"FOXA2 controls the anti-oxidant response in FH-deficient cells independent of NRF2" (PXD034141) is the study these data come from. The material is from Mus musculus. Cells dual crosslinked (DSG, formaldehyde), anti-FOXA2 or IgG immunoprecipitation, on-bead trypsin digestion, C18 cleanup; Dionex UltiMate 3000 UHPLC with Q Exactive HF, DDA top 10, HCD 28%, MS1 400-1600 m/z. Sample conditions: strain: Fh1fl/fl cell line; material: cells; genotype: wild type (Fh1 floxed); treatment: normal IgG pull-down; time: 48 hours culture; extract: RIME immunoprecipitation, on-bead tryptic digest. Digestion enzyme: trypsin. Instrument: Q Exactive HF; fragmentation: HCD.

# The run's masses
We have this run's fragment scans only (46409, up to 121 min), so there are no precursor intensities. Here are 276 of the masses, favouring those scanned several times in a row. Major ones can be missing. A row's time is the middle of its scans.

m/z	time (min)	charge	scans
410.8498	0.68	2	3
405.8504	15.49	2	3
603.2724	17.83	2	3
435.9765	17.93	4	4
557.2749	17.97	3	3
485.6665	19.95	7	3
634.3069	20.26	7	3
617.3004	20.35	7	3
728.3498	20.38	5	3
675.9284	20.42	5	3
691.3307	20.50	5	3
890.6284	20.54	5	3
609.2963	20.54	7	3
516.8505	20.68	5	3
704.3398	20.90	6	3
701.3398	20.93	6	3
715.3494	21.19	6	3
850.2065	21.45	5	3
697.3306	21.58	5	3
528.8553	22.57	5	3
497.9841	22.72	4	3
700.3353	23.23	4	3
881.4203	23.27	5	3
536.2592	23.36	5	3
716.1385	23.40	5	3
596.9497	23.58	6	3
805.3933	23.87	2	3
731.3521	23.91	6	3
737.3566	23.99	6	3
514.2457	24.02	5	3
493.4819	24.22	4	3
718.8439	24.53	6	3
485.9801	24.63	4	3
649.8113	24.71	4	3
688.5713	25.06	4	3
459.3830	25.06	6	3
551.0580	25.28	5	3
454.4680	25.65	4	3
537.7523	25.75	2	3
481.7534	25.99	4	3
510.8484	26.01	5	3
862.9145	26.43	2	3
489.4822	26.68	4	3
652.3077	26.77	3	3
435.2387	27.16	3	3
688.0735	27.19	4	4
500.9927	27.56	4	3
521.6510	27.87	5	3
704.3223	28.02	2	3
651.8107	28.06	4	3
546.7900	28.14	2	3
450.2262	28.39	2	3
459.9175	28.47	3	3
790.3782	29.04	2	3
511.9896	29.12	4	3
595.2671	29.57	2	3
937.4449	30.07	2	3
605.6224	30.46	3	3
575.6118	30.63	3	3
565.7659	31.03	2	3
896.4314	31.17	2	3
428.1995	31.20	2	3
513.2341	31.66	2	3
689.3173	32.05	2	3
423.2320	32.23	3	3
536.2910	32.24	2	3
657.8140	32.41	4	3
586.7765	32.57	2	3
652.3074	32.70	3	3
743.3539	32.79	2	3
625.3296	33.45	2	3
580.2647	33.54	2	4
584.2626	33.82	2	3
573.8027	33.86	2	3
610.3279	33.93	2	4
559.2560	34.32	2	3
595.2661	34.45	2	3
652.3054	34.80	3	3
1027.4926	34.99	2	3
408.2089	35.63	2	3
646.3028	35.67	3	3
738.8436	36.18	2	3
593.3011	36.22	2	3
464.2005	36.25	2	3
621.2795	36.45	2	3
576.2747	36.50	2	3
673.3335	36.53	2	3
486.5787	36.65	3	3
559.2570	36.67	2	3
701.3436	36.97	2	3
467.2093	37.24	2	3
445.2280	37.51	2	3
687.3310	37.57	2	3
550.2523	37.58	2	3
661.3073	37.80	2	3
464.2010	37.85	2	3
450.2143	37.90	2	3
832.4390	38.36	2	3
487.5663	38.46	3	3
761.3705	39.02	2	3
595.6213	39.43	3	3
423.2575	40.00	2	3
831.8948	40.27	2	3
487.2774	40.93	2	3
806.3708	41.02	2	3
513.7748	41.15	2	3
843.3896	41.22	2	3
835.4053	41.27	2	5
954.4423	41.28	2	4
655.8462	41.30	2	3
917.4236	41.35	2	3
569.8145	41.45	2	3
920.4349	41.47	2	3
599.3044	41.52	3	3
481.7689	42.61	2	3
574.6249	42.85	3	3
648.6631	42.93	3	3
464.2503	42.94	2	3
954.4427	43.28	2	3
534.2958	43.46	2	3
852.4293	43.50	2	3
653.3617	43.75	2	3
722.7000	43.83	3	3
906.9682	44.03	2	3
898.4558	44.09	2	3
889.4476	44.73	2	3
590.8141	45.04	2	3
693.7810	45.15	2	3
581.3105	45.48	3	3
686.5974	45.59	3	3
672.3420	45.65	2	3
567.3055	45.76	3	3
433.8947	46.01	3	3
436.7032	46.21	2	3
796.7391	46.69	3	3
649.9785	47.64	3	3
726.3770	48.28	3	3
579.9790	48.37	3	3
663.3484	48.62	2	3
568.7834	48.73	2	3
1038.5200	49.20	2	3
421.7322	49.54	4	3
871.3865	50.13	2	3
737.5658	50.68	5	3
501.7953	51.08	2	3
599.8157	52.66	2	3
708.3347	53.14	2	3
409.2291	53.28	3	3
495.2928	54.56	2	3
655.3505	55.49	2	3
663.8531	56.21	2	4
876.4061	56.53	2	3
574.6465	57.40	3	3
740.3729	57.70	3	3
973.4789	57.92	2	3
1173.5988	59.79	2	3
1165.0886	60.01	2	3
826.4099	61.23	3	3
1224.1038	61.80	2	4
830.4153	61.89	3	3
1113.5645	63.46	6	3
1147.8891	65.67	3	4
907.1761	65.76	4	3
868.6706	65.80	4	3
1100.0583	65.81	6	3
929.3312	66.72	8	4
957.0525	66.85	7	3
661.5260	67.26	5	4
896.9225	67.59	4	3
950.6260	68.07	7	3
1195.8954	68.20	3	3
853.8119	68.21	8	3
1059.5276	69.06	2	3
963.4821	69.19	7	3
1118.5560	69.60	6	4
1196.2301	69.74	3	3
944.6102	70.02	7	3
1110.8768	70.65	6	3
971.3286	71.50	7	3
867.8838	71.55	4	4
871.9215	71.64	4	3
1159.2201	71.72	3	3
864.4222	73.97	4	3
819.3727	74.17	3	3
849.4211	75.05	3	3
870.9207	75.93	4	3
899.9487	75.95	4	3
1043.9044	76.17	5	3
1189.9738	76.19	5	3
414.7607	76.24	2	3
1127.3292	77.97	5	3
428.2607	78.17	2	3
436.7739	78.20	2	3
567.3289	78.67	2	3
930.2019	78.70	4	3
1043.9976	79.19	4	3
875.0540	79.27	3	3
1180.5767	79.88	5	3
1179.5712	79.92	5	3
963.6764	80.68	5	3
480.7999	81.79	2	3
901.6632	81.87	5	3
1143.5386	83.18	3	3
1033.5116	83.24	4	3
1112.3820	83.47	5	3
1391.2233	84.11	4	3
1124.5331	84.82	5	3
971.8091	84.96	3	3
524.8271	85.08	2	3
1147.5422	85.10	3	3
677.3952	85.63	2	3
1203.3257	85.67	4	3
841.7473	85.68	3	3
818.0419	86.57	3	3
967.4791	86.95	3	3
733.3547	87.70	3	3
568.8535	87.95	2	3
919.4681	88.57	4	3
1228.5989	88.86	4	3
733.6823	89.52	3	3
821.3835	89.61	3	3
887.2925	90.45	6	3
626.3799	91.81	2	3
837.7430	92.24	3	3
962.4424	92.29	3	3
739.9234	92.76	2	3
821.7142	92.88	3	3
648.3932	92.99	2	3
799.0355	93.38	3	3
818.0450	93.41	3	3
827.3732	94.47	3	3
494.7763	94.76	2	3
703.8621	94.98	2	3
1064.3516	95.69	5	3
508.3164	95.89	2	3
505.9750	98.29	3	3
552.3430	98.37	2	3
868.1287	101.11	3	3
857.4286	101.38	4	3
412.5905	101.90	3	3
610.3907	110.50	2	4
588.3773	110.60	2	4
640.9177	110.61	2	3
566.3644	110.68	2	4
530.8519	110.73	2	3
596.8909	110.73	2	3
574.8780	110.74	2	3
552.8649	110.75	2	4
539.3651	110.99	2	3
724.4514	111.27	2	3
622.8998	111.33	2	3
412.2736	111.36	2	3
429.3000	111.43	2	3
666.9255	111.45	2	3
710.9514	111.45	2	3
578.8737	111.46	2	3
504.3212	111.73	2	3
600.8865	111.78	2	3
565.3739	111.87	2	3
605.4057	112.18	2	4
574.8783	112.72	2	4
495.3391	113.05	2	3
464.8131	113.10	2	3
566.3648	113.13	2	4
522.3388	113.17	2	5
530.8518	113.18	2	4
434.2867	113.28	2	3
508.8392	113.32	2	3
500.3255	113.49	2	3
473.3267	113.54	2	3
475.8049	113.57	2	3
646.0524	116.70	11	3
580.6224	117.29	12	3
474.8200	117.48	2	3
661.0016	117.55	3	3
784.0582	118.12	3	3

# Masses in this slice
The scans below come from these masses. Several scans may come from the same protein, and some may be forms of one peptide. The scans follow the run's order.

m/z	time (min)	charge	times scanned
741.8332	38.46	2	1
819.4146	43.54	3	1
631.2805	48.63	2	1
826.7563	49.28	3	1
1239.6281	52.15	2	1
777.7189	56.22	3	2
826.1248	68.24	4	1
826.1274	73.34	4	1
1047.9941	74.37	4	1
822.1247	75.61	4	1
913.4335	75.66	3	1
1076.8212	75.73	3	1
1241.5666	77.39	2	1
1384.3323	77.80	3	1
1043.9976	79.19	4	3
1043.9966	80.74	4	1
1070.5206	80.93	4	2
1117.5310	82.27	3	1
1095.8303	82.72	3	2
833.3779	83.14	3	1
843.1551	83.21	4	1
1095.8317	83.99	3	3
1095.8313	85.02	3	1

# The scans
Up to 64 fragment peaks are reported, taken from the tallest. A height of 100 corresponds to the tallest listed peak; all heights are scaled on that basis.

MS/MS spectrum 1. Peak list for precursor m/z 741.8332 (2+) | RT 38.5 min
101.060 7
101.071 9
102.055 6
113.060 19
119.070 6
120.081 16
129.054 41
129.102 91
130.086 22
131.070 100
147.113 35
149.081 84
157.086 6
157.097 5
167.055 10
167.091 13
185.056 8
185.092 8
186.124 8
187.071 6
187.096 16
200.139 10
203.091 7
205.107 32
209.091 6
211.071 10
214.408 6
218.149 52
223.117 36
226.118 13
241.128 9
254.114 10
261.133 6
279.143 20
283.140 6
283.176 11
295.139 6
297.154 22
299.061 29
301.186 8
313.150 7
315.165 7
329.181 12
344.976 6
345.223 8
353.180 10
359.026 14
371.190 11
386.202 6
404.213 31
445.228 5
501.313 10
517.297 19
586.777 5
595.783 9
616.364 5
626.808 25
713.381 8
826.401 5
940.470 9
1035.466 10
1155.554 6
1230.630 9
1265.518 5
Putative peptide: no reliable match

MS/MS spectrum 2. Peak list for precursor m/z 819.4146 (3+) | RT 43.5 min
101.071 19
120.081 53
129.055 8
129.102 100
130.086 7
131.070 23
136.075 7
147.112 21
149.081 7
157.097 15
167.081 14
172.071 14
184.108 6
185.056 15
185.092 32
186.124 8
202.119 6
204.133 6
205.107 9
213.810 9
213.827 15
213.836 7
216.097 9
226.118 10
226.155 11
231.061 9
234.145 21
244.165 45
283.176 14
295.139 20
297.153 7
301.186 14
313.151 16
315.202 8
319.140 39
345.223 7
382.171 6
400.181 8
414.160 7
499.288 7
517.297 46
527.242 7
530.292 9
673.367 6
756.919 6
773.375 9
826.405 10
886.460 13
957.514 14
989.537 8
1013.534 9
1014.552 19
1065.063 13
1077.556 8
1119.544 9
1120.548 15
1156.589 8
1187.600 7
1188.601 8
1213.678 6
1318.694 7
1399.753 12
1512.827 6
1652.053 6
Putative peptide: DDPSQSTNVLGEAKKLNESQAPK (prob. 99%)
Protein: Immunoglobulin G-binding protein A (spa, P38507, Staphylococcus aureus), a common contaminant
Identified fragments:
ion	m/z
y1	147.112
y2	244.165
y3	315.202
y5	530.292
y7	773.375
y8	886.460
y9	1014.552
y11	1213.678
y13	1399.753
y14	1512.827
y14^2	756.919
y18^2	957.514
y20^2	1065.063
b2	231.061
y1-H2O	129.102
y1-NH3	130.086
y2-H2O	226.155
PSQ-H2O internal	295.139
QAP internal	297.153
PSQ internal	313.151
PSQS internal	400.181
imm Q	101.071

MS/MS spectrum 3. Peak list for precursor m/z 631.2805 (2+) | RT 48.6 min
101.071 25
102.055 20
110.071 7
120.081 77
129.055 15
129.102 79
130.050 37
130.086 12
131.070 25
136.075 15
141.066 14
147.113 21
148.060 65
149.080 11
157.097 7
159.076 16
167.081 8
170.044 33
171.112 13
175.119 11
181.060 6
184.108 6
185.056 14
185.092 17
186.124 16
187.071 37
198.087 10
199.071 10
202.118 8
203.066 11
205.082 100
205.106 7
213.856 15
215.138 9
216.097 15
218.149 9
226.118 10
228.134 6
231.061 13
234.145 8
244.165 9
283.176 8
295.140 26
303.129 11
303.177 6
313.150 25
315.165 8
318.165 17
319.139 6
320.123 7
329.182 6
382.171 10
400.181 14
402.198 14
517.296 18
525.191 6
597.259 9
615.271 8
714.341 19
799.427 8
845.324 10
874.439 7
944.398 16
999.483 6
Putative peptide: DDPSQSTNVLGE (prob. 85%)
Protein: Immunoglobulin G-binding protein A (spa, P38507, Staphylococcus aureus), a common contaminant
Identified fragments:
ion	m/z
y1	148.060
y2	205.082
y3	318.165
b2	231.061
b8	845.324
b9	944.398
y1-H2O	130.050
y2-H2O	187.071
b5-H2O	525.191
a2	203.066
PSQ-H2O internal	295.140
SQS internal	303.129
PSQ internal	313.150
TNV internal	315.165
PSQS internal	400.181
STNV internal	402.198
PSQSTN internal	615.271
imm Q	101.071
imm E	102.055

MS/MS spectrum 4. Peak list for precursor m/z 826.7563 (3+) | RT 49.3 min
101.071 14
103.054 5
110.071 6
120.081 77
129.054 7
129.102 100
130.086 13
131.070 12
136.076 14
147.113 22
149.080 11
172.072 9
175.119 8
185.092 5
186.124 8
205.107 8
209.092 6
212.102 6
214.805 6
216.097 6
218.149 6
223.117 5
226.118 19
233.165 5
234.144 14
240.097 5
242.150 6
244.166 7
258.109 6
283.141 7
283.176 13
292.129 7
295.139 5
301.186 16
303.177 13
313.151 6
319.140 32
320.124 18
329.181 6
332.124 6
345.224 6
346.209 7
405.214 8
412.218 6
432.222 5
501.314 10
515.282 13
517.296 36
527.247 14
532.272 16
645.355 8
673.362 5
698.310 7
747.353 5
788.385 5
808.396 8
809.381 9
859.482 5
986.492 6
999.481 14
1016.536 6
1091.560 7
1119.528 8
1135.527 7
Putative peptide: NGFIQSLKDDPSQSTN(+0.98)VLGEAKK at M+1 (prob. 40%) / NGFIQ(+0.98)SLKDDPSQSTNVLGEAKK at M+1 (prob. 15%)
Protein: Immunoglobulin G-binding protein A (spa, P38507, Staphylococcus aureus), a common contaminant, if the peptide is right
Identified fragments (best match):
ion	m/z
y1	147.113
y8	859.482
b2	172.072
b3	319.140
b4	432.222
y1-H2O	129.102
y1-NH3	130.086
y5-NH3	515.282
b9-NH3	986.492
GEA-H2O internal	240.097
GEA internal	258.109
PSQ-H2O internal	295.139
PSQ internal	313.151
IQS internal	329.181
imm Q	101.071
imm F	120.081

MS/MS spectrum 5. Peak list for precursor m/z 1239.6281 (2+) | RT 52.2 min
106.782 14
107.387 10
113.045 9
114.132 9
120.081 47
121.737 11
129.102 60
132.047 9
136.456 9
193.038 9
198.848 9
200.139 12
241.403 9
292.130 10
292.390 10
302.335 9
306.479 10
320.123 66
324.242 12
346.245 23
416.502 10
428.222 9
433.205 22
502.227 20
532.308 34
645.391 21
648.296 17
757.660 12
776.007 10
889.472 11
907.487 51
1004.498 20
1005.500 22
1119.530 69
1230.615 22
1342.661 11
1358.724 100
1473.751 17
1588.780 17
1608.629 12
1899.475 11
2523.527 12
Putative peptide: N(+0.98)GFIQSLKDDPSQSTNVLGEAKK at M+1 (prob. 90%)
Protein: Immunoglobulin G-binding protein A (spa, P38507, Staphylococcus aureus), a common contaminant
Identified fragments:
ion	m/z
y3	346.245
y5	532.308
y6	645.391
y13	1358.724
y14	1473.751
y15	1588.780
b3	320.123
b4	433.205
b6	648.296
b8	889.472
b9	1004.498
b10	1119.530
y1-H2O	129.102
a3	292.130
parent-NH3^2	1230.615
AK internal	200.139
imm F	120.081
b9 13C	1005.500

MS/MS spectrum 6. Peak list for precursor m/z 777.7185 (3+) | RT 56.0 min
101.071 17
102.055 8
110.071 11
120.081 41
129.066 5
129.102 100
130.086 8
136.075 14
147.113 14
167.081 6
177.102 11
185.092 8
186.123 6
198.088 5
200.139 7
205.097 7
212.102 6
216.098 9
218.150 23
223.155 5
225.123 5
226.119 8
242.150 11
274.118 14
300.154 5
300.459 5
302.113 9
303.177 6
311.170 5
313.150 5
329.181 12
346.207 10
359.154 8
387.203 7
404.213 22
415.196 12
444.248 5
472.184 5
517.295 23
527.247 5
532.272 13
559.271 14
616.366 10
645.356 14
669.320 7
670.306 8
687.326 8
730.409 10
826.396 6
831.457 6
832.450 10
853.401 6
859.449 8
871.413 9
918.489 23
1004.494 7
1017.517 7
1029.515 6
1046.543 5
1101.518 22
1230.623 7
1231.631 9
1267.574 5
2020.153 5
Putative peptide: N(-17.03)GFIQSLKDDPSQSTNVLGEAK (prob. 70%)
Protein: Immunoglobulin G-binding protein A (spa, P38507, Staphylococcus aureus), a common contaminant, if the peptide is right
Identified fragments:
ion	m/z
y1	147.113
y2	218.150
y4	404.213
y5	517.295
y6	616.366
y7	730.409
y8	831.457
y9	918.489
y10	1046.543
y12	1230.623
b3	302.113
b4	415.196
b10	1101.518
y1-H2O	129.102
y1-NH3	130.086
y2-H2O	200.139
y3-H2O	329.181
y10-NH3	1029.515
a3	274.118
a4	387.203
LGE internal	300.154
PSQ internal	313.150
KDD internal	359.154
SLKD internal	444.248
imm Q	101.071
imm E	102.055
imm F	120.081
y12 13C	1231.631

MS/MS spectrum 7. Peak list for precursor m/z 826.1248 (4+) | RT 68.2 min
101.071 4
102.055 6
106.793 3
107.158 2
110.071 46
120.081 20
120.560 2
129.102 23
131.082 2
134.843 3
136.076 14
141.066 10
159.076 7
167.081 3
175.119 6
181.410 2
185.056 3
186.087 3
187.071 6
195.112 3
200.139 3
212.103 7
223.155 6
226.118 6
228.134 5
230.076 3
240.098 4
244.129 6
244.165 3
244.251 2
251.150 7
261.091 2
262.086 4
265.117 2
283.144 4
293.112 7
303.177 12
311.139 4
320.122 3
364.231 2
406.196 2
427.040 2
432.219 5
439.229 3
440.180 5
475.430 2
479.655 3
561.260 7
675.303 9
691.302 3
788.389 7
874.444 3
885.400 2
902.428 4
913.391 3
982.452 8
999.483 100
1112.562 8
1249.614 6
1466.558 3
Putative peptide: ADN(+0.98)NFNKEQQNAFYEILNM(+15.99)PNLNEEQR at M+1 (prob. 10%) / ADNNFNKEQQNAFYEILN(+0.98)M(+15.99)PNLNEEQR at M+1 (prob. 10%) / ADNN(+0.98)FNKEQQN(+0.98)AFYEILNM(+15.99)PNLNEEQR (prob. 5%) / ADN(+0.98)NFNKEQQN(+0.98)AFYEILNM(+15.99)PNLNEEQR (prob. 5%)
Protein: Immunoglobulin G-binding protein A (spa, P38507, Staphylococcus aureus), a common contaminant, if the peptide is right
Identified fragments (best match):
ion	m/z
y1	175.119
y2	303.177
y3	432.219
y4	561.260
y5	675.303
y6	788.389
y7	902.428
y8	999.483
b2	187.071
y7-NH3	885.400
y8-NH3	982.452
a2	159.076
NA internal	186.087
LN-CO internal	200.139
PN internal	212.103
LN internal	228.134
N(+0.98)N internal	230.076
NM(+15.99) internal	262.086
YE-CO internal	265.117
FY-CO internal	283.144
YE internal	293.112
FY internal	311.139
YEI internal	406.196
PNLN internal	439.229
FYE internal	440.180
imm Q	101.071
imm E	102.055
imm F	120.081
imm Y	136.076

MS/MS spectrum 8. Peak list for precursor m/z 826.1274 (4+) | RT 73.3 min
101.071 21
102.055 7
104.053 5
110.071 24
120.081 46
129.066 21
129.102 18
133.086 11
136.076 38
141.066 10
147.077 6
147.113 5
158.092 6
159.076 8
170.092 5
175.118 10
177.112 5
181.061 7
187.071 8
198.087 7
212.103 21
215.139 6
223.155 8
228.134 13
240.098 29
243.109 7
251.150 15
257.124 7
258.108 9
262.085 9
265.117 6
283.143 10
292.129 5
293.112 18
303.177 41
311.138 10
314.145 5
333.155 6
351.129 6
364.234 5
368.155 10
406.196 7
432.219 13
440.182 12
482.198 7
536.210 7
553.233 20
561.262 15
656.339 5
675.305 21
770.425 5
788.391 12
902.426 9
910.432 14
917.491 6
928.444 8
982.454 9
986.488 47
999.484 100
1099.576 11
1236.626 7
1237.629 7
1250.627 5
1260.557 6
Putative peptide: ADN(+0.98)NFNKEQQNAFYEILNM(+15.99)PNLNEEQR at M+1 (prob. 45%) / ADNNFNKEQQ(+0.98)NAFYEILNM(+15.99)PNLNEEQR at M+1 (prob. 15%)
Protein: Immunoglobulin G-binding protein A (spa, P38507, Staphylococcus aureus), a common contaminant, if the peptide is right
Identified fragments (best match):
ion	m/z
y1	175.118
y2	303.177
y3	432.219
y4	561.262
y5	675.305
y6	788.391
y7	902.426
y8	999.484
y10	1260.557
b2	187.071
y1-NH3	158.092
y8-NH3	982.454
a2	159.076
PN internal	212.103
LN internal	228.134
EQ-H2O internal	240.098
QN internal	243.109
QQ internal	257.124
EQ internal	258.108
NM(+15.99) internal	262.085
YE-CO internal	265.117
FY-CO internal	283.143
YE internal	293.112
FY internal	311.138
QNA internal	314.145
NAF internal	333.155
YEI internal	406.196
FYE internal	440.182
imm Q	101.071
imm E	102.055
imm M	104.053
imm F	120.081
imm Y	136.076

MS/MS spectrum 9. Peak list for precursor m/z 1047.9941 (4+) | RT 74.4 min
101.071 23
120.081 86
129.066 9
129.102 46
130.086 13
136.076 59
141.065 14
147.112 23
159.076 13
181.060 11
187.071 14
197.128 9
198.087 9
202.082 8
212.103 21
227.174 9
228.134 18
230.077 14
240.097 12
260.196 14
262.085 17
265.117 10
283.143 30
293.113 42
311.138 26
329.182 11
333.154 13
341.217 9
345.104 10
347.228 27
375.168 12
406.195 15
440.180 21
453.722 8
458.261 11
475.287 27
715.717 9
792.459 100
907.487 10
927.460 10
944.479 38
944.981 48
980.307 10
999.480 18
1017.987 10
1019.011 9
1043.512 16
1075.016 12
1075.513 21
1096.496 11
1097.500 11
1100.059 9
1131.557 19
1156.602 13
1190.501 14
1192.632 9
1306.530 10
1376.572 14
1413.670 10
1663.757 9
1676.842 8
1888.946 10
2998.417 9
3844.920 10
Putative peptide: ADNN(+0.98)FNKEQQNAFYEILNM(+15.99)PNLNEEQRN(+0.98)GFIQSLK (prob. 25%) / ADN(+0.98)NFNKEQQNAFYEILNM(+15.99)PNLNEEQRN(+0.98)GFIQSLK (prob. 20%) / ADNNFN(+0.98)KEQQNAFYEILNM(+15.99)PNLNEEQRN(+0.98)GFIQSLK (prob. 20%) / ADNNFNKEQQ(+0.98)NAFYEILNM(+15.99)PNLNEEQRN(+0.98)GFIQSLK (prob. 10%)
Localization is not certain.
Protein: Immunoglobulin G-binding protein A (spa, P38507, Staphylococcus aureus), a common contaminant, if the peptide is right
Identified fragments (best match):
ion	m/z
y1	147.112
y2	260.196
y3	347.228
y4	475.287
y7	792.459
y8	907.487
y14	1676.842
y16^2	944.479
y17^2	1017.987
y18^2	1075.016
y19^2	1131.557
b2	187.071
b10	1190.501
y1-H2O	129.102
y1-NH3	130.086
y4-NH3	458.261
a2	159.076
DN-CO internal	202.082
PN internal	212.103
IL internal	227.174
LN internal	228.134
DN internal	230.077
NM(+15.99) internal	262.085
YE-CO internal	265.117
FY-CO internal	283.143
YE internal	293.113
FY internal	311.138
IQS internal	329.182
NAF internal	333.154
ILN internal	341.217
DNN(+0.98) internal	345.104
LNM(+15.99) internal	375.168
YEI internal	406.195
FYE internal	440.180
imm Q	101.071
imm F	120.081
imm Y	136.076
y16^2 13C	944.981
y18^2 13C	1075.513

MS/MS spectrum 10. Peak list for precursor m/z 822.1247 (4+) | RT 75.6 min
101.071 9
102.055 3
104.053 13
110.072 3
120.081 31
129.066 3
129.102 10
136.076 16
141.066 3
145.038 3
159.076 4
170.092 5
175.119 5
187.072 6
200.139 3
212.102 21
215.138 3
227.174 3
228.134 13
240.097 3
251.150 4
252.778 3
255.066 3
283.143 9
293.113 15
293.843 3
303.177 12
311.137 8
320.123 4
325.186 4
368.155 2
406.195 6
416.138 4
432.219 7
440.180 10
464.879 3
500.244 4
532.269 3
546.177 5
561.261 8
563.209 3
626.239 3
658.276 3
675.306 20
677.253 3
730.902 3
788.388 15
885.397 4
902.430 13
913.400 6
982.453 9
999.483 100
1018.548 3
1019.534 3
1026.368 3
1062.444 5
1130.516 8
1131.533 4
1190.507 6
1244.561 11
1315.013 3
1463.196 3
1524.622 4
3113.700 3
Putative peptide: ADN(+0.98)NFNKEQQNAFYEILNMPNLNEEQR at M+1 (prob. 30%) / ADN(+0.98)NFNKEQQN(+0.98)AFYEILNMPNLNEEQR (prob. 30%) / ADNN(+0.98)FNKEQQN(+0.98)AFYEILNMPNLNEEQR (prob. 25%)
Protein: Immunoglobulin G-binding protein A (spa, P38507, Staphylococcus aureus), a common contaminant
Identified fragments (best match):
ion	m/z
y1	175.119
y2	303.177
y3	432.219
y4	561.261
y5	675.306
y6	788.388
y7	902.430
y8	999.483
y8^2	500.244
y9	1130.516
y10	1244.561
b2	187.072
b4	416.138
b5	563.209
b6	677.253
b9	1062.444
b10	1190.507
y5-NH3	658.276
y7-NH3	885.397
y8-NH3	982.453
b5-NH3	546.177
a2	159.076
LN-CO internal	200.139
PN internal	212.102
IL internal	227.174
LN internal	228.134
FY-CO internal	283.143
YE internal	293.113
FY internal	311.137
PNL internal	325.186
YEI internal	406.195
FYE internal	440.180
imm Q	101.071
imm E	102.055
imm M	104.053
imm F	120.081
imm Y	136.076

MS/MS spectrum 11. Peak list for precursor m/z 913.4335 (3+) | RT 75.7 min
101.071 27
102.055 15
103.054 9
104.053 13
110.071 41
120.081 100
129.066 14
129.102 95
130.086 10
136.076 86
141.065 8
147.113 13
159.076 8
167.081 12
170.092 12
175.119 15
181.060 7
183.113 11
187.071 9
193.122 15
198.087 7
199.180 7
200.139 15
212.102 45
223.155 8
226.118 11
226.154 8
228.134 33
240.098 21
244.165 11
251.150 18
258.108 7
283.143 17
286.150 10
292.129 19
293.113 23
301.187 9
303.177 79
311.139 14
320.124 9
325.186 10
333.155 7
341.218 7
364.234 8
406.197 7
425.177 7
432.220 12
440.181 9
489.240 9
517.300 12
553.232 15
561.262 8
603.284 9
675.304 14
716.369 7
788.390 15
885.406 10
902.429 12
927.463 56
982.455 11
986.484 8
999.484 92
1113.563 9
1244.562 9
Putative peptide: NKEQQNAFYEILNM(+15.99)PNLNEEQR (prob. 90%)
Protein: Immunoglobulin G-binding protein A (spa, P38507, Staphylococcus aureus), a common contaminant
Identified fragments:
ion	m/z
y1	175.119
y2	303.177
y3	432.220
y4	561.262
y5	675.304
y6	788.390
y7	902.429
y8	999.484
y2-NH3	286.150
y7-NH3	885.406
y8-NH3	982.455
b2-NH3	226.118
PNL internal	325.186
NAF internal	333.155
ILN internal	341.218
YEI internal	406.197
FYE internal	440.181
imm Q	101.071
imm E	102.055
imm M	104.053
imm F	120.081
imm Y	136.076

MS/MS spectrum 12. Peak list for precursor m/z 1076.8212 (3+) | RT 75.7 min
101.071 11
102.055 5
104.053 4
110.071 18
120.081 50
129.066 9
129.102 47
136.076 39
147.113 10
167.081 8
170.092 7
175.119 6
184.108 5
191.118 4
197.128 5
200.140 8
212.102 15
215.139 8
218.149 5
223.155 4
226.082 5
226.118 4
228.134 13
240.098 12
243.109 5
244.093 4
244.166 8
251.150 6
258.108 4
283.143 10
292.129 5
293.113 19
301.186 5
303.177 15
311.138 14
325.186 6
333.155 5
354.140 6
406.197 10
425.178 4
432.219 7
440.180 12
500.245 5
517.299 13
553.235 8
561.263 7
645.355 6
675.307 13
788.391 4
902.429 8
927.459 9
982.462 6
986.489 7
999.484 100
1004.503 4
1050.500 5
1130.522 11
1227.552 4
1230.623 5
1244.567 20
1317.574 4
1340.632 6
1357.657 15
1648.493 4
Compared with scan 11, this peptide measures about 490.16 Da heavier. The peaks in common include that scan's y1, y2, y3, y4, y5, y6, y7 and y8.
Putative peptide: DNNFNKEQQNAFYEILNM(+15.99)PNLNEEQR (prob. 90%)
Protein: Immunoglobulin G-binding protein A (spa, P38507, Staphylococcus aureus), a common contaminant
Identified fragments:
ion	m/z
y1	175.119
y2	303.177
y3	432.219
y4	561.263
y5	675.307
y6	788.391
y7	902.429
y8	999.484
y8^2	500.245
y8-NH3	982.462
PNL internal	325.186
NAF internal	333.155
YEI internal	406.197
FYE internal	440.180
imm Q	101.071
imm E	102.055
imm M	104.053
imm F	120.081
imm Y	136.076

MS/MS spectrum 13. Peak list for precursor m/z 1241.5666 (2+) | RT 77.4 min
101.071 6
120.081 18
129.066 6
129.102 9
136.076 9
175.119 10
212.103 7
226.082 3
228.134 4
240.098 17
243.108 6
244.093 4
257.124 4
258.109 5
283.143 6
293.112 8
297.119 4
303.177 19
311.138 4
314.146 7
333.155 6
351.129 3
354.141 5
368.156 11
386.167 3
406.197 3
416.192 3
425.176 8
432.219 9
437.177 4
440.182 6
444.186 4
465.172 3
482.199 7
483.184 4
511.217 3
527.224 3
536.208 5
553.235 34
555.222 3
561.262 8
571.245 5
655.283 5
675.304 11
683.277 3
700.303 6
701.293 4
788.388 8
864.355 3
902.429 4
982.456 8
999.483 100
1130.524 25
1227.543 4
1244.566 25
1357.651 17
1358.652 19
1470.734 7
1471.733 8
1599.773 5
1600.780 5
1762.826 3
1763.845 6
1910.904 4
Putative peptide: EQQN(+0.98)AFYEILNMPNLNEEQR at M+1 (prob. 90%)
Protein: Immunoglobulin G-binding protein A (spa, P38507, Staphylococcus aureus), a common contaminant
Identified fragments:
ion	m/z
y1	175.119
y2	303.177
y3	432.219
y4	561.262
y5	675.304
y6	788.388
y7	902.429
y8	999.483
y9	1130.524
y10	1244.566
y11	1357.651
y12	1470.734
y13	1599.773
y14	1762.826
b2	258.109
b3	386.167
y8-NH3	982.456
y10-NH3	1227.543
b2-H2O	240.098
b3-H2O	368.156
b4-H2O	483.184
b6-H2O	701.293
b7-H2O	864.355
PN internal	212.103
LN internal	228.134
QN(+0.98) internal	244.093
QQ internal	257.124
FY-CO internal	283.143
YE internal	293.112
FY internal	311.138
YEI internal	406.197
FYE internal	440.182
AFYE internal	511.217
imm Q	101.071
imm F	120.081
imm Y	136.076
y11 13C	1358.652
y12 13C	1471.733
y13 13C	1600.780

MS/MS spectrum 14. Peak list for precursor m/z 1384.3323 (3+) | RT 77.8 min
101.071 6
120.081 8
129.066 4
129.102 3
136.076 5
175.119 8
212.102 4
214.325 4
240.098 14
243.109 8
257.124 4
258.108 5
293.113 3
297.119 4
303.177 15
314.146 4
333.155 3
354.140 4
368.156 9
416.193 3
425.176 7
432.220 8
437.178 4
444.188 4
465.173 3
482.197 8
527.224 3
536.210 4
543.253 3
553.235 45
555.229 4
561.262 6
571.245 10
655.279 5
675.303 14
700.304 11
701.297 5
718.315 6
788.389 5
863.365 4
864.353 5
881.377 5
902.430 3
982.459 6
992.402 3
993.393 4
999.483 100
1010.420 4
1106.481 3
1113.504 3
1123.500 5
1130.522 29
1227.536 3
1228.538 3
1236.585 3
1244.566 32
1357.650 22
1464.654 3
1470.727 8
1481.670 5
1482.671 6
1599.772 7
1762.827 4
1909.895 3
Against scan 12, the neutral mass is about 922.53 Da heavier. Shared peaks include that scan's y1, y2, y3, y4, y5, y6, y7 and y8.
Putative peptide: LNESQAPKADNNFNKEQQNAFYEILNMPNLNEEQR (prob. 90%)
Protein: Immunoglobulin G-binding protein A (spa, P38507, Staphylococcus aureus), a common contaminant
Identified fragments:
ion	m/z
y1	175.119
y2	303.177
y3	432.220
y4	561.262
y5	675.303
y6	788.389
y7	902.430
y8	999.483
y9	1130.522
y10	1244.566
y11	1357.650
y12	1470.727
y13	1599.772
y14	1762.827
y15	1909.895
y4-H2O	543.253
y8-NH3	982.459
y9-NH3	1113.504
y10-NH3	1227.536
PN internal	212.102
EQ-H2O internal	240.098
QN internal	243.109
QQ internal	257.124
EQ internal	258.108
YE internal	293.113
QNA internal	314.146
NAF internal	333.155
imm Q	101.071
imm F	120.081
imm Y	136.076
y10-NH3 13C	1228.538

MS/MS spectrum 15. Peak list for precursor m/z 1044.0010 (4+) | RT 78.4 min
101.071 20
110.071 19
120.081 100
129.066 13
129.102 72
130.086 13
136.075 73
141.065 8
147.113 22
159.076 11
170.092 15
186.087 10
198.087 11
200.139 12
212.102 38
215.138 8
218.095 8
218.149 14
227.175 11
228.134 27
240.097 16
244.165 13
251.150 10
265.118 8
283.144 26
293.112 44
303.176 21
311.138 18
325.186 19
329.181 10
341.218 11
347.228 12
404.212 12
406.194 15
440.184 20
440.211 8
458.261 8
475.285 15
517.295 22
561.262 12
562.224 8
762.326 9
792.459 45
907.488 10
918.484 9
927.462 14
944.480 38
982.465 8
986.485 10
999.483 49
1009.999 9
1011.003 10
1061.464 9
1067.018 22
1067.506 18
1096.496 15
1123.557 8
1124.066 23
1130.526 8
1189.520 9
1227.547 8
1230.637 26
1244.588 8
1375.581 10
Putative peptide: ADNNFNKEQQN(+0.98)AFYEILNMPNLNEEQRN(+0.98)GFIQSLK (prob. 45%) / ADNNFNKEQQNAFYEILNMPNLNEEQRN(+0.98)GFIQSLK at M+1 (prob. 35%)
The 1 Da shift has two readings: isotope or deamidation.
Protein: Immunoglobulin G-binding protein A (spa, P38507, Staphylococcus aureus), a common contaminant
Identified fragments (best match):
ion	m/z
y1	147.113
y3	347.228
y4	475.285
y7	792.459
y8	907.488
y16^2	944.480
y17^2	1009.999
y18^2	1067.018
y19^2	1123.557
b5	562.224
b9	1061.464
b10	1189.520
b12	1375.581
y1-H2O	129.102
y1-NH3	130.086
y4-NH3	458.261
a2	159.076
PNL internal	325.186
IQS internal	329.181
ILN internal	341.218
YEI internal	406.194
FYE internal	440.184
imm Q	101.071
imm F	120.081
imm Y	136.075

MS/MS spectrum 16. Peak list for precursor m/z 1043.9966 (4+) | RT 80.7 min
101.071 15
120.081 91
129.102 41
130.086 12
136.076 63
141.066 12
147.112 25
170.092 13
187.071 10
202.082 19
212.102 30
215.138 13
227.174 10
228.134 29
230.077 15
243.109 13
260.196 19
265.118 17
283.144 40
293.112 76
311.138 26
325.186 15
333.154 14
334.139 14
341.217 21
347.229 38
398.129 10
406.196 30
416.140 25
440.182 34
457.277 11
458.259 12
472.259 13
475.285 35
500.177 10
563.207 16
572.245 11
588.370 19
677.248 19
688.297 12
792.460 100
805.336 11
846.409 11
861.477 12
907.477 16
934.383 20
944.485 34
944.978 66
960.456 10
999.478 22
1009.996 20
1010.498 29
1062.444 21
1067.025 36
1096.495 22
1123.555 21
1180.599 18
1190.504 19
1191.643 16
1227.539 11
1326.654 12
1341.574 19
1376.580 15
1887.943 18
Putative peptide: ADNN(+0.98)FNKEQQNAFYEILNMPNLNEEQRN(+0.98)GFIQSLK (prob. 50%) / ADN(+0.98)NFNKEQQNAFYEILNMPNLNEEQRN(+0.98)GFIQSLK (prob. 45%)
Localization is not certain.
Protein: Immunoglobulin G-binding protein A (spa, P38507, Staphylococcus aureus), a common contaminant
Identified fragments (best match):
ion	m/z
y1	147.112
y2	260.196
y3	347.229
y4	475.285
y5	588.370
y7	792.460
y8	907.477
y10	1191.643
y16	1887.943
y16^2	944.485
y17^2	1009.996
y18^2	1067.025
y19^2	1123.555
b2	187.071
b4	416.140
b5	563.207
b6	677.248
b7	805.336
b8	934.383
b9	1062.444
b10	1190.504
b12^2	688.297
y1-H2O	129.102
y1-NH3	130.086
y4-H2O	457.277
y4-NH3	458.259
b4-H2O	398.129
DN-CO internal	202.082
PN internal	212.102
IL internal	227.174
LN internal	228.134
DN internal	230.077
QN internal	243.109
YE-CO internal	265.118
FY-CO internal	283.144
YE internal	293.112
FY internal	311.138
PNL internal	325.186
NAF internal	333.154
ILN internal	341.217
YEI internal	406.196
FYE internal	440.182
ILNM internal	472.259
imm Q	101.071
imm F	120.081
imm Y	136.076
y17^2 13C	1010.498

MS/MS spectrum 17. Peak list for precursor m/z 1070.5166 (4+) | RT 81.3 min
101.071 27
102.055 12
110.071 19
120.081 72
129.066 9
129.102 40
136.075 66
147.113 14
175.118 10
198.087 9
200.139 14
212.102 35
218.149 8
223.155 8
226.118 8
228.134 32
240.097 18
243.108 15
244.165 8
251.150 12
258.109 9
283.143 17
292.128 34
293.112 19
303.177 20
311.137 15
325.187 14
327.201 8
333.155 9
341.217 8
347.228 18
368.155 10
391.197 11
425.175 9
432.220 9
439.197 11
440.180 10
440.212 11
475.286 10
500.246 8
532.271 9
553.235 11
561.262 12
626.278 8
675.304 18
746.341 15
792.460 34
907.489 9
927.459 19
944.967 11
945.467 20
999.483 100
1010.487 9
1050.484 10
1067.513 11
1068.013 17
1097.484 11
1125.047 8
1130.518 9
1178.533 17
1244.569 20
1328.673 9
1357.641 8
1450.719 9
Against scan 14, the neutral mass is about 128.06 Da heavier. The peaks in common include scan 14's y2, y3, y4, y5, y8, y9, y10 and y11.
Putative peptide: KLNESQAPKADNNFNKEQQNAFYEILNMPNLNEEQR (prob. 90%)
Protein: Immunoglobulin G-binding protein A (spa, P38507, Staphylococcus aureus), a common contaminant
Identified fragments:
ion	m/z
y1	175.118
y2	303.177
y3	432.220
y4	561.262
y5	675.304
y8	999.483
y8^2	500.246
y9	1130.518
y10	1244.569
y11	1357.641
PNL internal	325.187
NAF internal	333.155
ILN internal	341.217
FYE internal	440.180
imm Q	101.071
imm E	102.055
imm F	120.081
imm Y	136.075

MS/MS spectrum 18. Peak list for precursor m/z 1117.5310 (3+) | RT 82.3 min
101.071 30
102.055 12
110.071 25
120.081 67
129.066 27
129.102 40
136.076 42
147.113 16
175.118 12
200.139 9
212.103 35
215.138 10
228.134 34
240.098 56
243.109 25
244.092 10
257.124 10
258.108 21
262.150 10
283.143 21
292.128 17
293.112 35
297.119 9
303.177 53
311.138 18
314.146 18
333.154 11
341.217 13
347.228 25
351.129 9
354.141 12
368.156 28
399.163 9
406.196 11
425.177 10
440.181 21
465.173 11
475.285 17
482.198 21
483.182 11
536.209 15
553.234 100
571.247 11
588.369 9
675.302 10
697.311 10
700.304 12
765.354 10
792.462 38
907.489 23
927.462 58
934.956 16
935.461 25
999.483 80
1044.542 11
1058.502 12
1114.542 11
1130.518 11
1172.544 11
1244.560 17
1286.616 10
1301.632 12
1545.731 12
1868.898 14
Putative peptide: EQQNAFYEILNMPN(-17.03)LNEEQRNGFIQSLK (prob. 10%) / EQQNAFYEILNMPNLN(-17.03)EEQRNGFIQSLK (prob. 10%) / EQQNAFYEILNMPNLNEEQRN(-17.03)GFIQSLK (prob. 10%)
Localization is not certain.
Protein: Immunoglobulin G-binding protein A (spa, P38507, Staphylococcus aureus), a common contaminant, if the peptide is right
Identified fragments (best match):
ion	m/z
y1	147.113
y3	347.228
y4	475.285
y5	588.369
y7	792.462
y16^2	935.461
y19^2	1114.542
b2	258.108
b5	571.247
y1-H2O	129.102
b2-H2O	240.098
b3-H2O	368.156
b4-H2O	482.198
b4-NH3	483.182
b5-H2O	553.234
b6-H2O	700.304
a1	102.055
QNA internal	314.146
NAF internal	333.154
ILN internal	341.217
YEI internal	406.196
FYE internal	440.181
imm Q	101.071
imm F	120.081
imm Y	136.076

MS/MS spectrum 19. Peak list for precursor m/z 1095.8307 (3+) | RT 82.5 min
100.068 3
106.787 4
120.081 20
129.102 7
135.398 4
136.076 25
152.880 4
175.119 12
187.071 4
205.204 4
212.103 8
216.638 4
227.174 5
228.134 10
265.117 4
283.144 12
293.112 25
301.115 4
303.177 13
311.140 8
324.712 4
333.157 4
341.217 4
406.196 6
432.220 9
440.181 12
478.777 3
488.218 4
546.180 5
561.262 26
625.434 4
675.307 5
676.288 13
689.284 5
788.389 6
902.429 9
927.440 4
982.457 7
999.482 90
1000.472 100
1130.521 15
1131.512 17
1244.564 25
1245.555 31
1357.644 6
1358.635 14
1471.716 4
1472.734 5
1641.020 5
Putative peptide: ADNN(+0.98)FNKEQQNAFYEILN(+0.98)MPNLNEEQR (prob. 20%) / ADNNFNKEQQN(+0.98)AFYEILN(+0.98)MPNLNEEQR (prob. 15%) / ADNNFNKEQQNAFYEILN(+0.98)MPNLNEEQR at M+1 (prob. 15%) / ADNNFN(+0.98)KEQQNAFYEILN(+0.98)MPNLNEEQR (prob. 15%)
Protein: Immunoglobulin G-binding protein A (spa, P38507, Staphylococcus aureus), a common contaminant, if the peptide is right
Identified fragments (best match):
ion	m/z
y1	175.119
y2	303.177
y3	432.220
y4	561.262
y5	675.307
y6	788.389
y7	902.429
y8	999.482
y9	1130.521
y10	1245.555
y11	1358.635
y12	1471.716
b2	187.071
b3	301.115
y8-NH3	982.457
b5-NH3	546.180
PN internal	212.103
IL internal	227.174
NL internal	228.134
YE-CO internal	265.117
FY-CO internal	283.144
YE internal	293.112
FY internal	311.140
NAF internal	333.157
YEI internal	406.196
FYE internal	440.181
imm F	120.081
imm Y	136.076

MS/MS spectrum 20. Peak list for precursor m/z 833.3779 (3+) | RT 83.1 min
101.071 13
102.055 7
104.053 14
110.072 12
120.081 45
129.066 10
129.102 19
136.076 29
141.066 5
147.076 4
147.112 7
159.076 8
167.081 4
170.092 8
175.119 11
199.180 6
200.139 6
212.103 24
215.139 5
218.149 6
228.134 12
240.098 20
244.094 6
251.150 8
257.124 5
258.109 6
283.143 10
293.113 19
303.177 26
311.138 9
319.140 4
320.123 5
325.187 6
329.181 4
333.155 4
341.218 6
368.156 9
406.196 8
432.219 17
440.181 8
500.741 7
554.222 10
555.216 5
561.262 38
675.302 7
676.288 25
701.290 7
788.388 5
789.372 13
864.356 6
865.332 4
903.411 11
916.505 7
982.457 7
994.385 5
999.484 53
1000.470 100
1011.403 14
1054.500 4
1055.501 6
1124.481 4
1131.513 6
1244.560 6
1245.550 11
Relative to scan 11, the neutral mass is about 240.17 Da lighter. The peaks in common include scan 11's y1, y2, y3 and y4.
Putative peptide: EQQN(+0.98)AFYEILNM(+15.99)PNLN(+0.98)EEQR (prob. 90%)
Protein: Immunoglobulin G-binding protein A (spa, P38507, Staphylococcus aureus), a common contaminant
Identified fragments:
ion	m/z
y1	175.119
y2	303.177
y3	432.219
y4	561.262
y5	676.288
y6	789.372
y7	903.411
y8	1000.470
y8^2	500.741
b2	258.109
b8	1011.403
b9	1124.481
y8-H2O	982.457
b2-H2O	240.098
b3-H2O	368.156
b5-H2O	554.222
b6-H2O	701.290
b7-H2O	864.356
b7-NH3	865.332
b8-NH3	994.385
a1	102.055
LN-CO internal	200.139
PN internal	212.103
LN internal	228.134
QN(+0.98) internal	244.094
QQ internal	257.124
FY-CO internal	283.143
YE internal	293.113
FY internal	311.138
PNL internal	325.187
ILN internal	341.218
YEI internal	406.196
FYE internal	440.181
imm Q	101.071
imm M	104.053
imm F	120.081
imm Y	136.076

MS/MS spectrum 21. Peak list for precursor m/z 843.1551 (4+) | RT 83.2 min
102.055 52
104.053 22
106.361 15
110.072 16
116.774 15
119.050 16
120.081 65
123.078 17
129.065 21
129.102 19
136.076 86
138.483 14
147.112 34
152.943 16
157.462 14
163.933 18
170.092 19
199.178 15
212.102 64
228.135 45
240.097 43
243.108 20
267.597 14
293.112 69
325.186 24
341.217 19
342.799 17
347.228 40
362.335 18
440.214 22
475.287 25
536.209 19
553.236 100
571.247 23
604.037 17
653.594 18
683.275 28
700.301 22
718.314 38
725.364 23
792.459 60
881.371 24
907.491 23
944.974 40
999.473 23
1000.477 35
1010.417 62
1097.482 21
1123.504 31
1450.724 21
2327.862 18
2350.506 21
Putative peptide: EQQNAFYEILNMPNLN(+0.98)EEQRN(+0.98)GFIQSLK (prob. 40%) / EQQNAFYEILNMPN(+0.98)LNEEQRN(+0.98)GFIQSLK (prob. 35%)
Localization is not certain.
Protein: Immunoglobulin G-binding protein A (spa, P38507, Staphylococcus aureus), a common contaminant, if the peptide is right
Identified fragments (best match):
ion	m/z
y1	147.112
y3	347.228
y4	475.287
y7	792.459
y8	907.491
y12^2	725.364
y16^2	944.974
b5	571.247
b6	718.314
b7	881.371
b8	1010.417
b9	1123.504
y1-H2O	129.102
b2-H2O	240.097
b5-H2O	553.236
b6-H2O	700.301
a1	102.055
PN internal	212.102
LN internal	228.135
QN internal	243.108
YE internal	293.112
PNL internal	325.186
ILN internal	341.217
PNLN(+0.98) internal	440.214
imm M	104.053
imm F	120.081
imm Y	136.076

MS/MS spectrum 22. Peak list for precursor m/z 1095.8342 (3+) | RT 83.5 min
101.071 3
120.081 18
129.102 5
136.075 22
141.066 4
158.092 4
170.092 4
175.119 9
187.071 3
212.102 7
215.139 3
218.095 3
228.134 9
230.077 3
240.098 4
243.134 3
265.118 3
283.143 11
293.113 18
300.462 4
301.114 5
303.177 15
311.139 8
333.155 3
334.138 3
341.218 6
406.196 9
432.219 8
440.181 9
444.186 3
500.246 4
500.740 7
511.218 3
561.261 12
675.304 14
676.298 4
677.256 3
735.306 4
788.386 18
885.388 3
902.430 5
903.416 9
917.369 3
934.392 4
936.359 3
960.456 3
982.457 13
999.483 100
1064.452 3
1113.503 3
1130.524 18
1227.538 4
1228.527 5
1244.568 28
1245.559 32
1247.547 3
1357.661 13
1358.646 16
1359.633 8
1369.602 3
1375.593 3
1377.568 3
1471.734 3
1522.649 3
Putative peptide: ADNNFN(+0.98)KEQQNAFYEILNMPNLNEEQR at M+1 (prob. 45%) / ADNNFN(+0.98)KEQQNAFYEILN(+0.98)MPNLNEEQR (prob. 20%) / ADNN(+0.98)FNKEQQNAFYEILN(+0.98)MPNLNEEQR (prob. 15%)
Protein: Immunoglobulin G-binding protein A (spa, P38507, Staphylococcus aureus), a common contaminant
Identified fragments (best match):
ion	m/z
y1	175.119
y2	303.177
y3	432.219
y4	561.261
y5	675.304
y6	788.386
y7	902.430
y8	999.483
y8^2	500.246
y9	1130.524
y10	1244.568
y11	1357.661
b2	187.071
b3	301.114
b6	677.256
b8	934.392
b12	1375.593
b13	1522.649
y1-NH3	158.092
y8-NH3	982.457
y9-NH3	1113.503
y10-NH3	1227.538
b8-NH3	917.369
PN internal	212.102
EI-CO internal	215.139
LN internal	228.134
DN internal	230.077
EI internal	243.134
YE-CO internal	265.118
FY-CO internal	283.143
YE internal	293.113
FY internal	311.139
NAF internal	333.155
ILN internal	341.218
YEI internal	406.196
FYE internal	440.181
AFYE internal	511.218
imm Q	101.071
imm F	120.081
imm Y	136.075

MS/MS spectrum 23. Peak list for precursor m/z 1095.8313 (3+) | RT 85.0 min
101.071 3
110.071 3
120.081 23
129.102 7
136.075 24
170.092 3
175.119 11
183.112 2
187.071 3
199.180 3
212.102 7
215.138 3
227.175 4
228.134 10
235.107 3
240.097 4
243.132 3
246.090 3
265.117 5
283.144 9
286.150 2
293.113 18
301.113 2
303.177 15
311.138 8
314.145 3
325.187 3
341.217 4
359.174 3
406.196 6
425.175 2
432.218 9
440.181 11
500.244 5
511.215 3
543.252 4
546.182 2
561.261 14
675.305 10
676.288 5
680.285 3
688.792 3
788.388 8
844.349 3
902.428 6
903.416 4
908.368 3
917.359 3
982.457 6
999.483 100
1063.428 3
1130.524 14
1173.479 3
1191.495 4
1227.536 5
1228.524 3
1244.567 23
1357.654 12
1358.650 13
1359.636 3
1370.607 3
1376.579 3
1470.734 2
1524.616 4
Relative to scan 20, the neutral mass is about 787.36 Da heavier. Shared peaks include scan 20's y1, y2, y3 and y4.
Putative peptide: ADNN(+0.98)FN(+0.98)KEQQNAFYEILNMPNLNEEQR (prob. 55%) / ADN(+0.98)N(+0.98)FNKEQQNAFYEILNMPNLNEEQR (prob. 10%) / ADNN(+0.98)FNKEQ(+0.98)QNAFYEILNMPNLNEEQR (prob. 10%) / ADN(+0.98)NFN(+0.98)KEQQNAFYEILNMPNLNEEQR (prob. 10%)
Localization is not certain.
Protein: Immunoglobulin G-binding protein A (spa, P38507, Staphylococcus aureus), a common contaminant
Identified fragments (best match):
ion	m/z
y1	175.119
y2	303.177
y3	432.218
y4	561.261
y5	675.305
y6	788.388
y7	902.428
y8	999.483
y8^2	500.244
y9	1130.524
y10	1244.567
y11	1357.654
y12	1470.734
b2	187.071
b3	301.113
b9	1063.428
b10	1191.495
b12	1376.579
b12^2	688.792
b15^2	908.368
y2-NH3	286.150
y4-H2O	543.252
y8-NH3	982.457
y10-NH3	1227.536
b5-NH3	546.182
b8-H2O	917.359
b10-H2O	1173.479
IL-CO internal	199.180
PN internal	212.102
EI-CO internal	215.138
IL internal	227.175
LN internal	228.134
EI internal	243.132
NM internal	246.090
YE-CO internal	265.117
FY-CO internal	283.144
YE internal	293.113
FY internal	311.138
QNA internal	314.145
PNL internal	325.187
ILN internal	341.217
LNM internal	359.174
YEI internal	406.196
FYE internal	440.181
AFYE internal	511.215
imm Q	101.071
imm F	120.081
imm Y	136.075
y11 13C	1358.650

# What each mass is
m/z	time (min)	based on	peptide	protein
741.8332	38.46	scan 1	unlabelled	-
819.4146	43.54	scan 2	DDPSQSTNVLGEAKKLNESQAPK	spa of Staphylococcus aureus, a contaminant
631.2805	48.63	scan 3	DDPSQSTNVLGE	spa of Staphylococcus aureus, a contaminant
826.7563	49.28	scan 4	NGFIQSLKDDPSQSTN(+0.98)VLGEAKK at M+1 (only a guess)	spa of Staphylococcus aureus, a contaminant, if the peptide is right
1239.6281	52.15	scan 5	N(+0.98)GFIQSLKDDPSQSTNVLGEAKK at M+1	spa of Staphylococcus aureus, a contaminant
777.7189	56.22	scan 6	N(-17.03)GFIQSLKDDPSQSTNVLGEAK (uncertain)	spa of Staphylococcus aureus, a contaminant, if the peptide is right
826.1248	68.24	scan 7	ADN(+0.98)NFNKEQQNAFYEILNM(+15.99)PNLNEEQR at M+1 (only a guess)	spa of Staphylococcus aureus, a contaminant, if the peptide is right
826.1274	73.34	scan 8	ADN(+0.98)NFNKEQQNAFYEILNM(+15.99)PNLNEEQR at M+1 (only a guess)	spa of Staphylococcus aureus, a contaminant, if the peptide is right
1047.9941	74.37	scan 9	ADNN(+0.98)FNKEQQNAFYEILNM(+15.99)PNLNEEQRN(+0.98)GFIQSLK (only a guess)	spa of Staphylococcus aureus, a contaminant, if the peptide is right
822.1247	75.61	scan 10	ADN(+0.98)NFNKEQQNAFYEILNMPNLNEEQR at M+1 (modification uncertain)	spa of Staphylococcus aureus, a contaminant
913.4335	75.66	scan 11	NKEQQNAFYEILNM(+15.99)PNLNEEQR	spa of Staphylococcus aureus, a contaminant
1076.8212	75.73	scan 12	DNNFNKEQQNAFYEILNM(+15.99)PNLNEEQR	spa of Staphylococcus aureus, a contaminant
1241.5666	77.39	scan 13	EQQN(+0.98)AFYEILNMPNLNEEQR at M+1	spa of Staphylococcus aureus, a contaminant
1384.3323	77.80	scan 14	LNESQAPKADNNFNKEQQNAFYEILNMPNLNEEQR	spa of Staphylococcus aureus, a contaminant
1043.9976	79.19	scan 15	ADNNFNKEQQN(+0.98)AFYEILNMPNLNEEQRN(+0.98)GFIQSLK (uncertain)	spa of Staphylococcus aureus, a contaminant
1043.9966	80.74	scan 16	ADNN(+0.98)FNKEQQNAFYEILNMPNLNEEQRN(+0.98)GFIQSLK (site uncertain)	spa of Staphylococcus aureus, a contaminant
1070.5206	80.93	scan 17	KLNESQAPKADNNFNKEQQNAFYEILNMPNLNEEQR	spa of Staphylococcus aureus, a contaminant
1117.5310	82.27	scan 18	EQQNAFYEILNMPN(-17.03)LNEEQRNGFIQSLK (only a guess)	spa of Staphylococcus aureus, a contaminant, if the peptide is right
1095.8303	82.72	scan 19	ADNN(+0.98)FNKEQQNAFYEILN(+0.98)MPNLNEEQR (only a guess)	spa of Staphylococcus aureus, a contaminant, if the peptide is right
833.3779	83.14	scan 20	EQQN(+0.98)AFYEILNM(+15.99)PNLN(+0.98)EEQR	spa of Staphylococcus aureus, a contaminant
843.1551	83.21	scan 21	EQQNAFYEILNMPNLN(+0.98)EEQRN(+0.98)GFIQSLK (only a guess)	spa of Staphylococcus aureus, a contaminant, if the peptide is right
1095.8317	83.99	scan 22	ADNNFN(+0.98)KEQQNAFYEILNMPNLNEEQR at M+1 (modification uncertain)	spa of Staphylococcus aureus, a contaminant
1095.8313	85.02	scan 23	ADNN(+0.98)FN(+0.98)KEQQNAFYEILNMPNLNEEQR (site uncertain)	spa of Staphylococcus aureus, a contaminant

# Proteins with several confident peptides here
- Scans 2, 3, 5, 10, 11, 12, 13, 14, 15, 16, 17, 20, 22 and 23: 10 peptides of Immunoglobulin G-binding protein A (spa, P38507, Staphylococcus aureus), a common contaminant. These scans cover residues 123-188 of its 508 residues. Scans 4, 6, 7, 8, 9, 18, 19 and 21 may belong here too.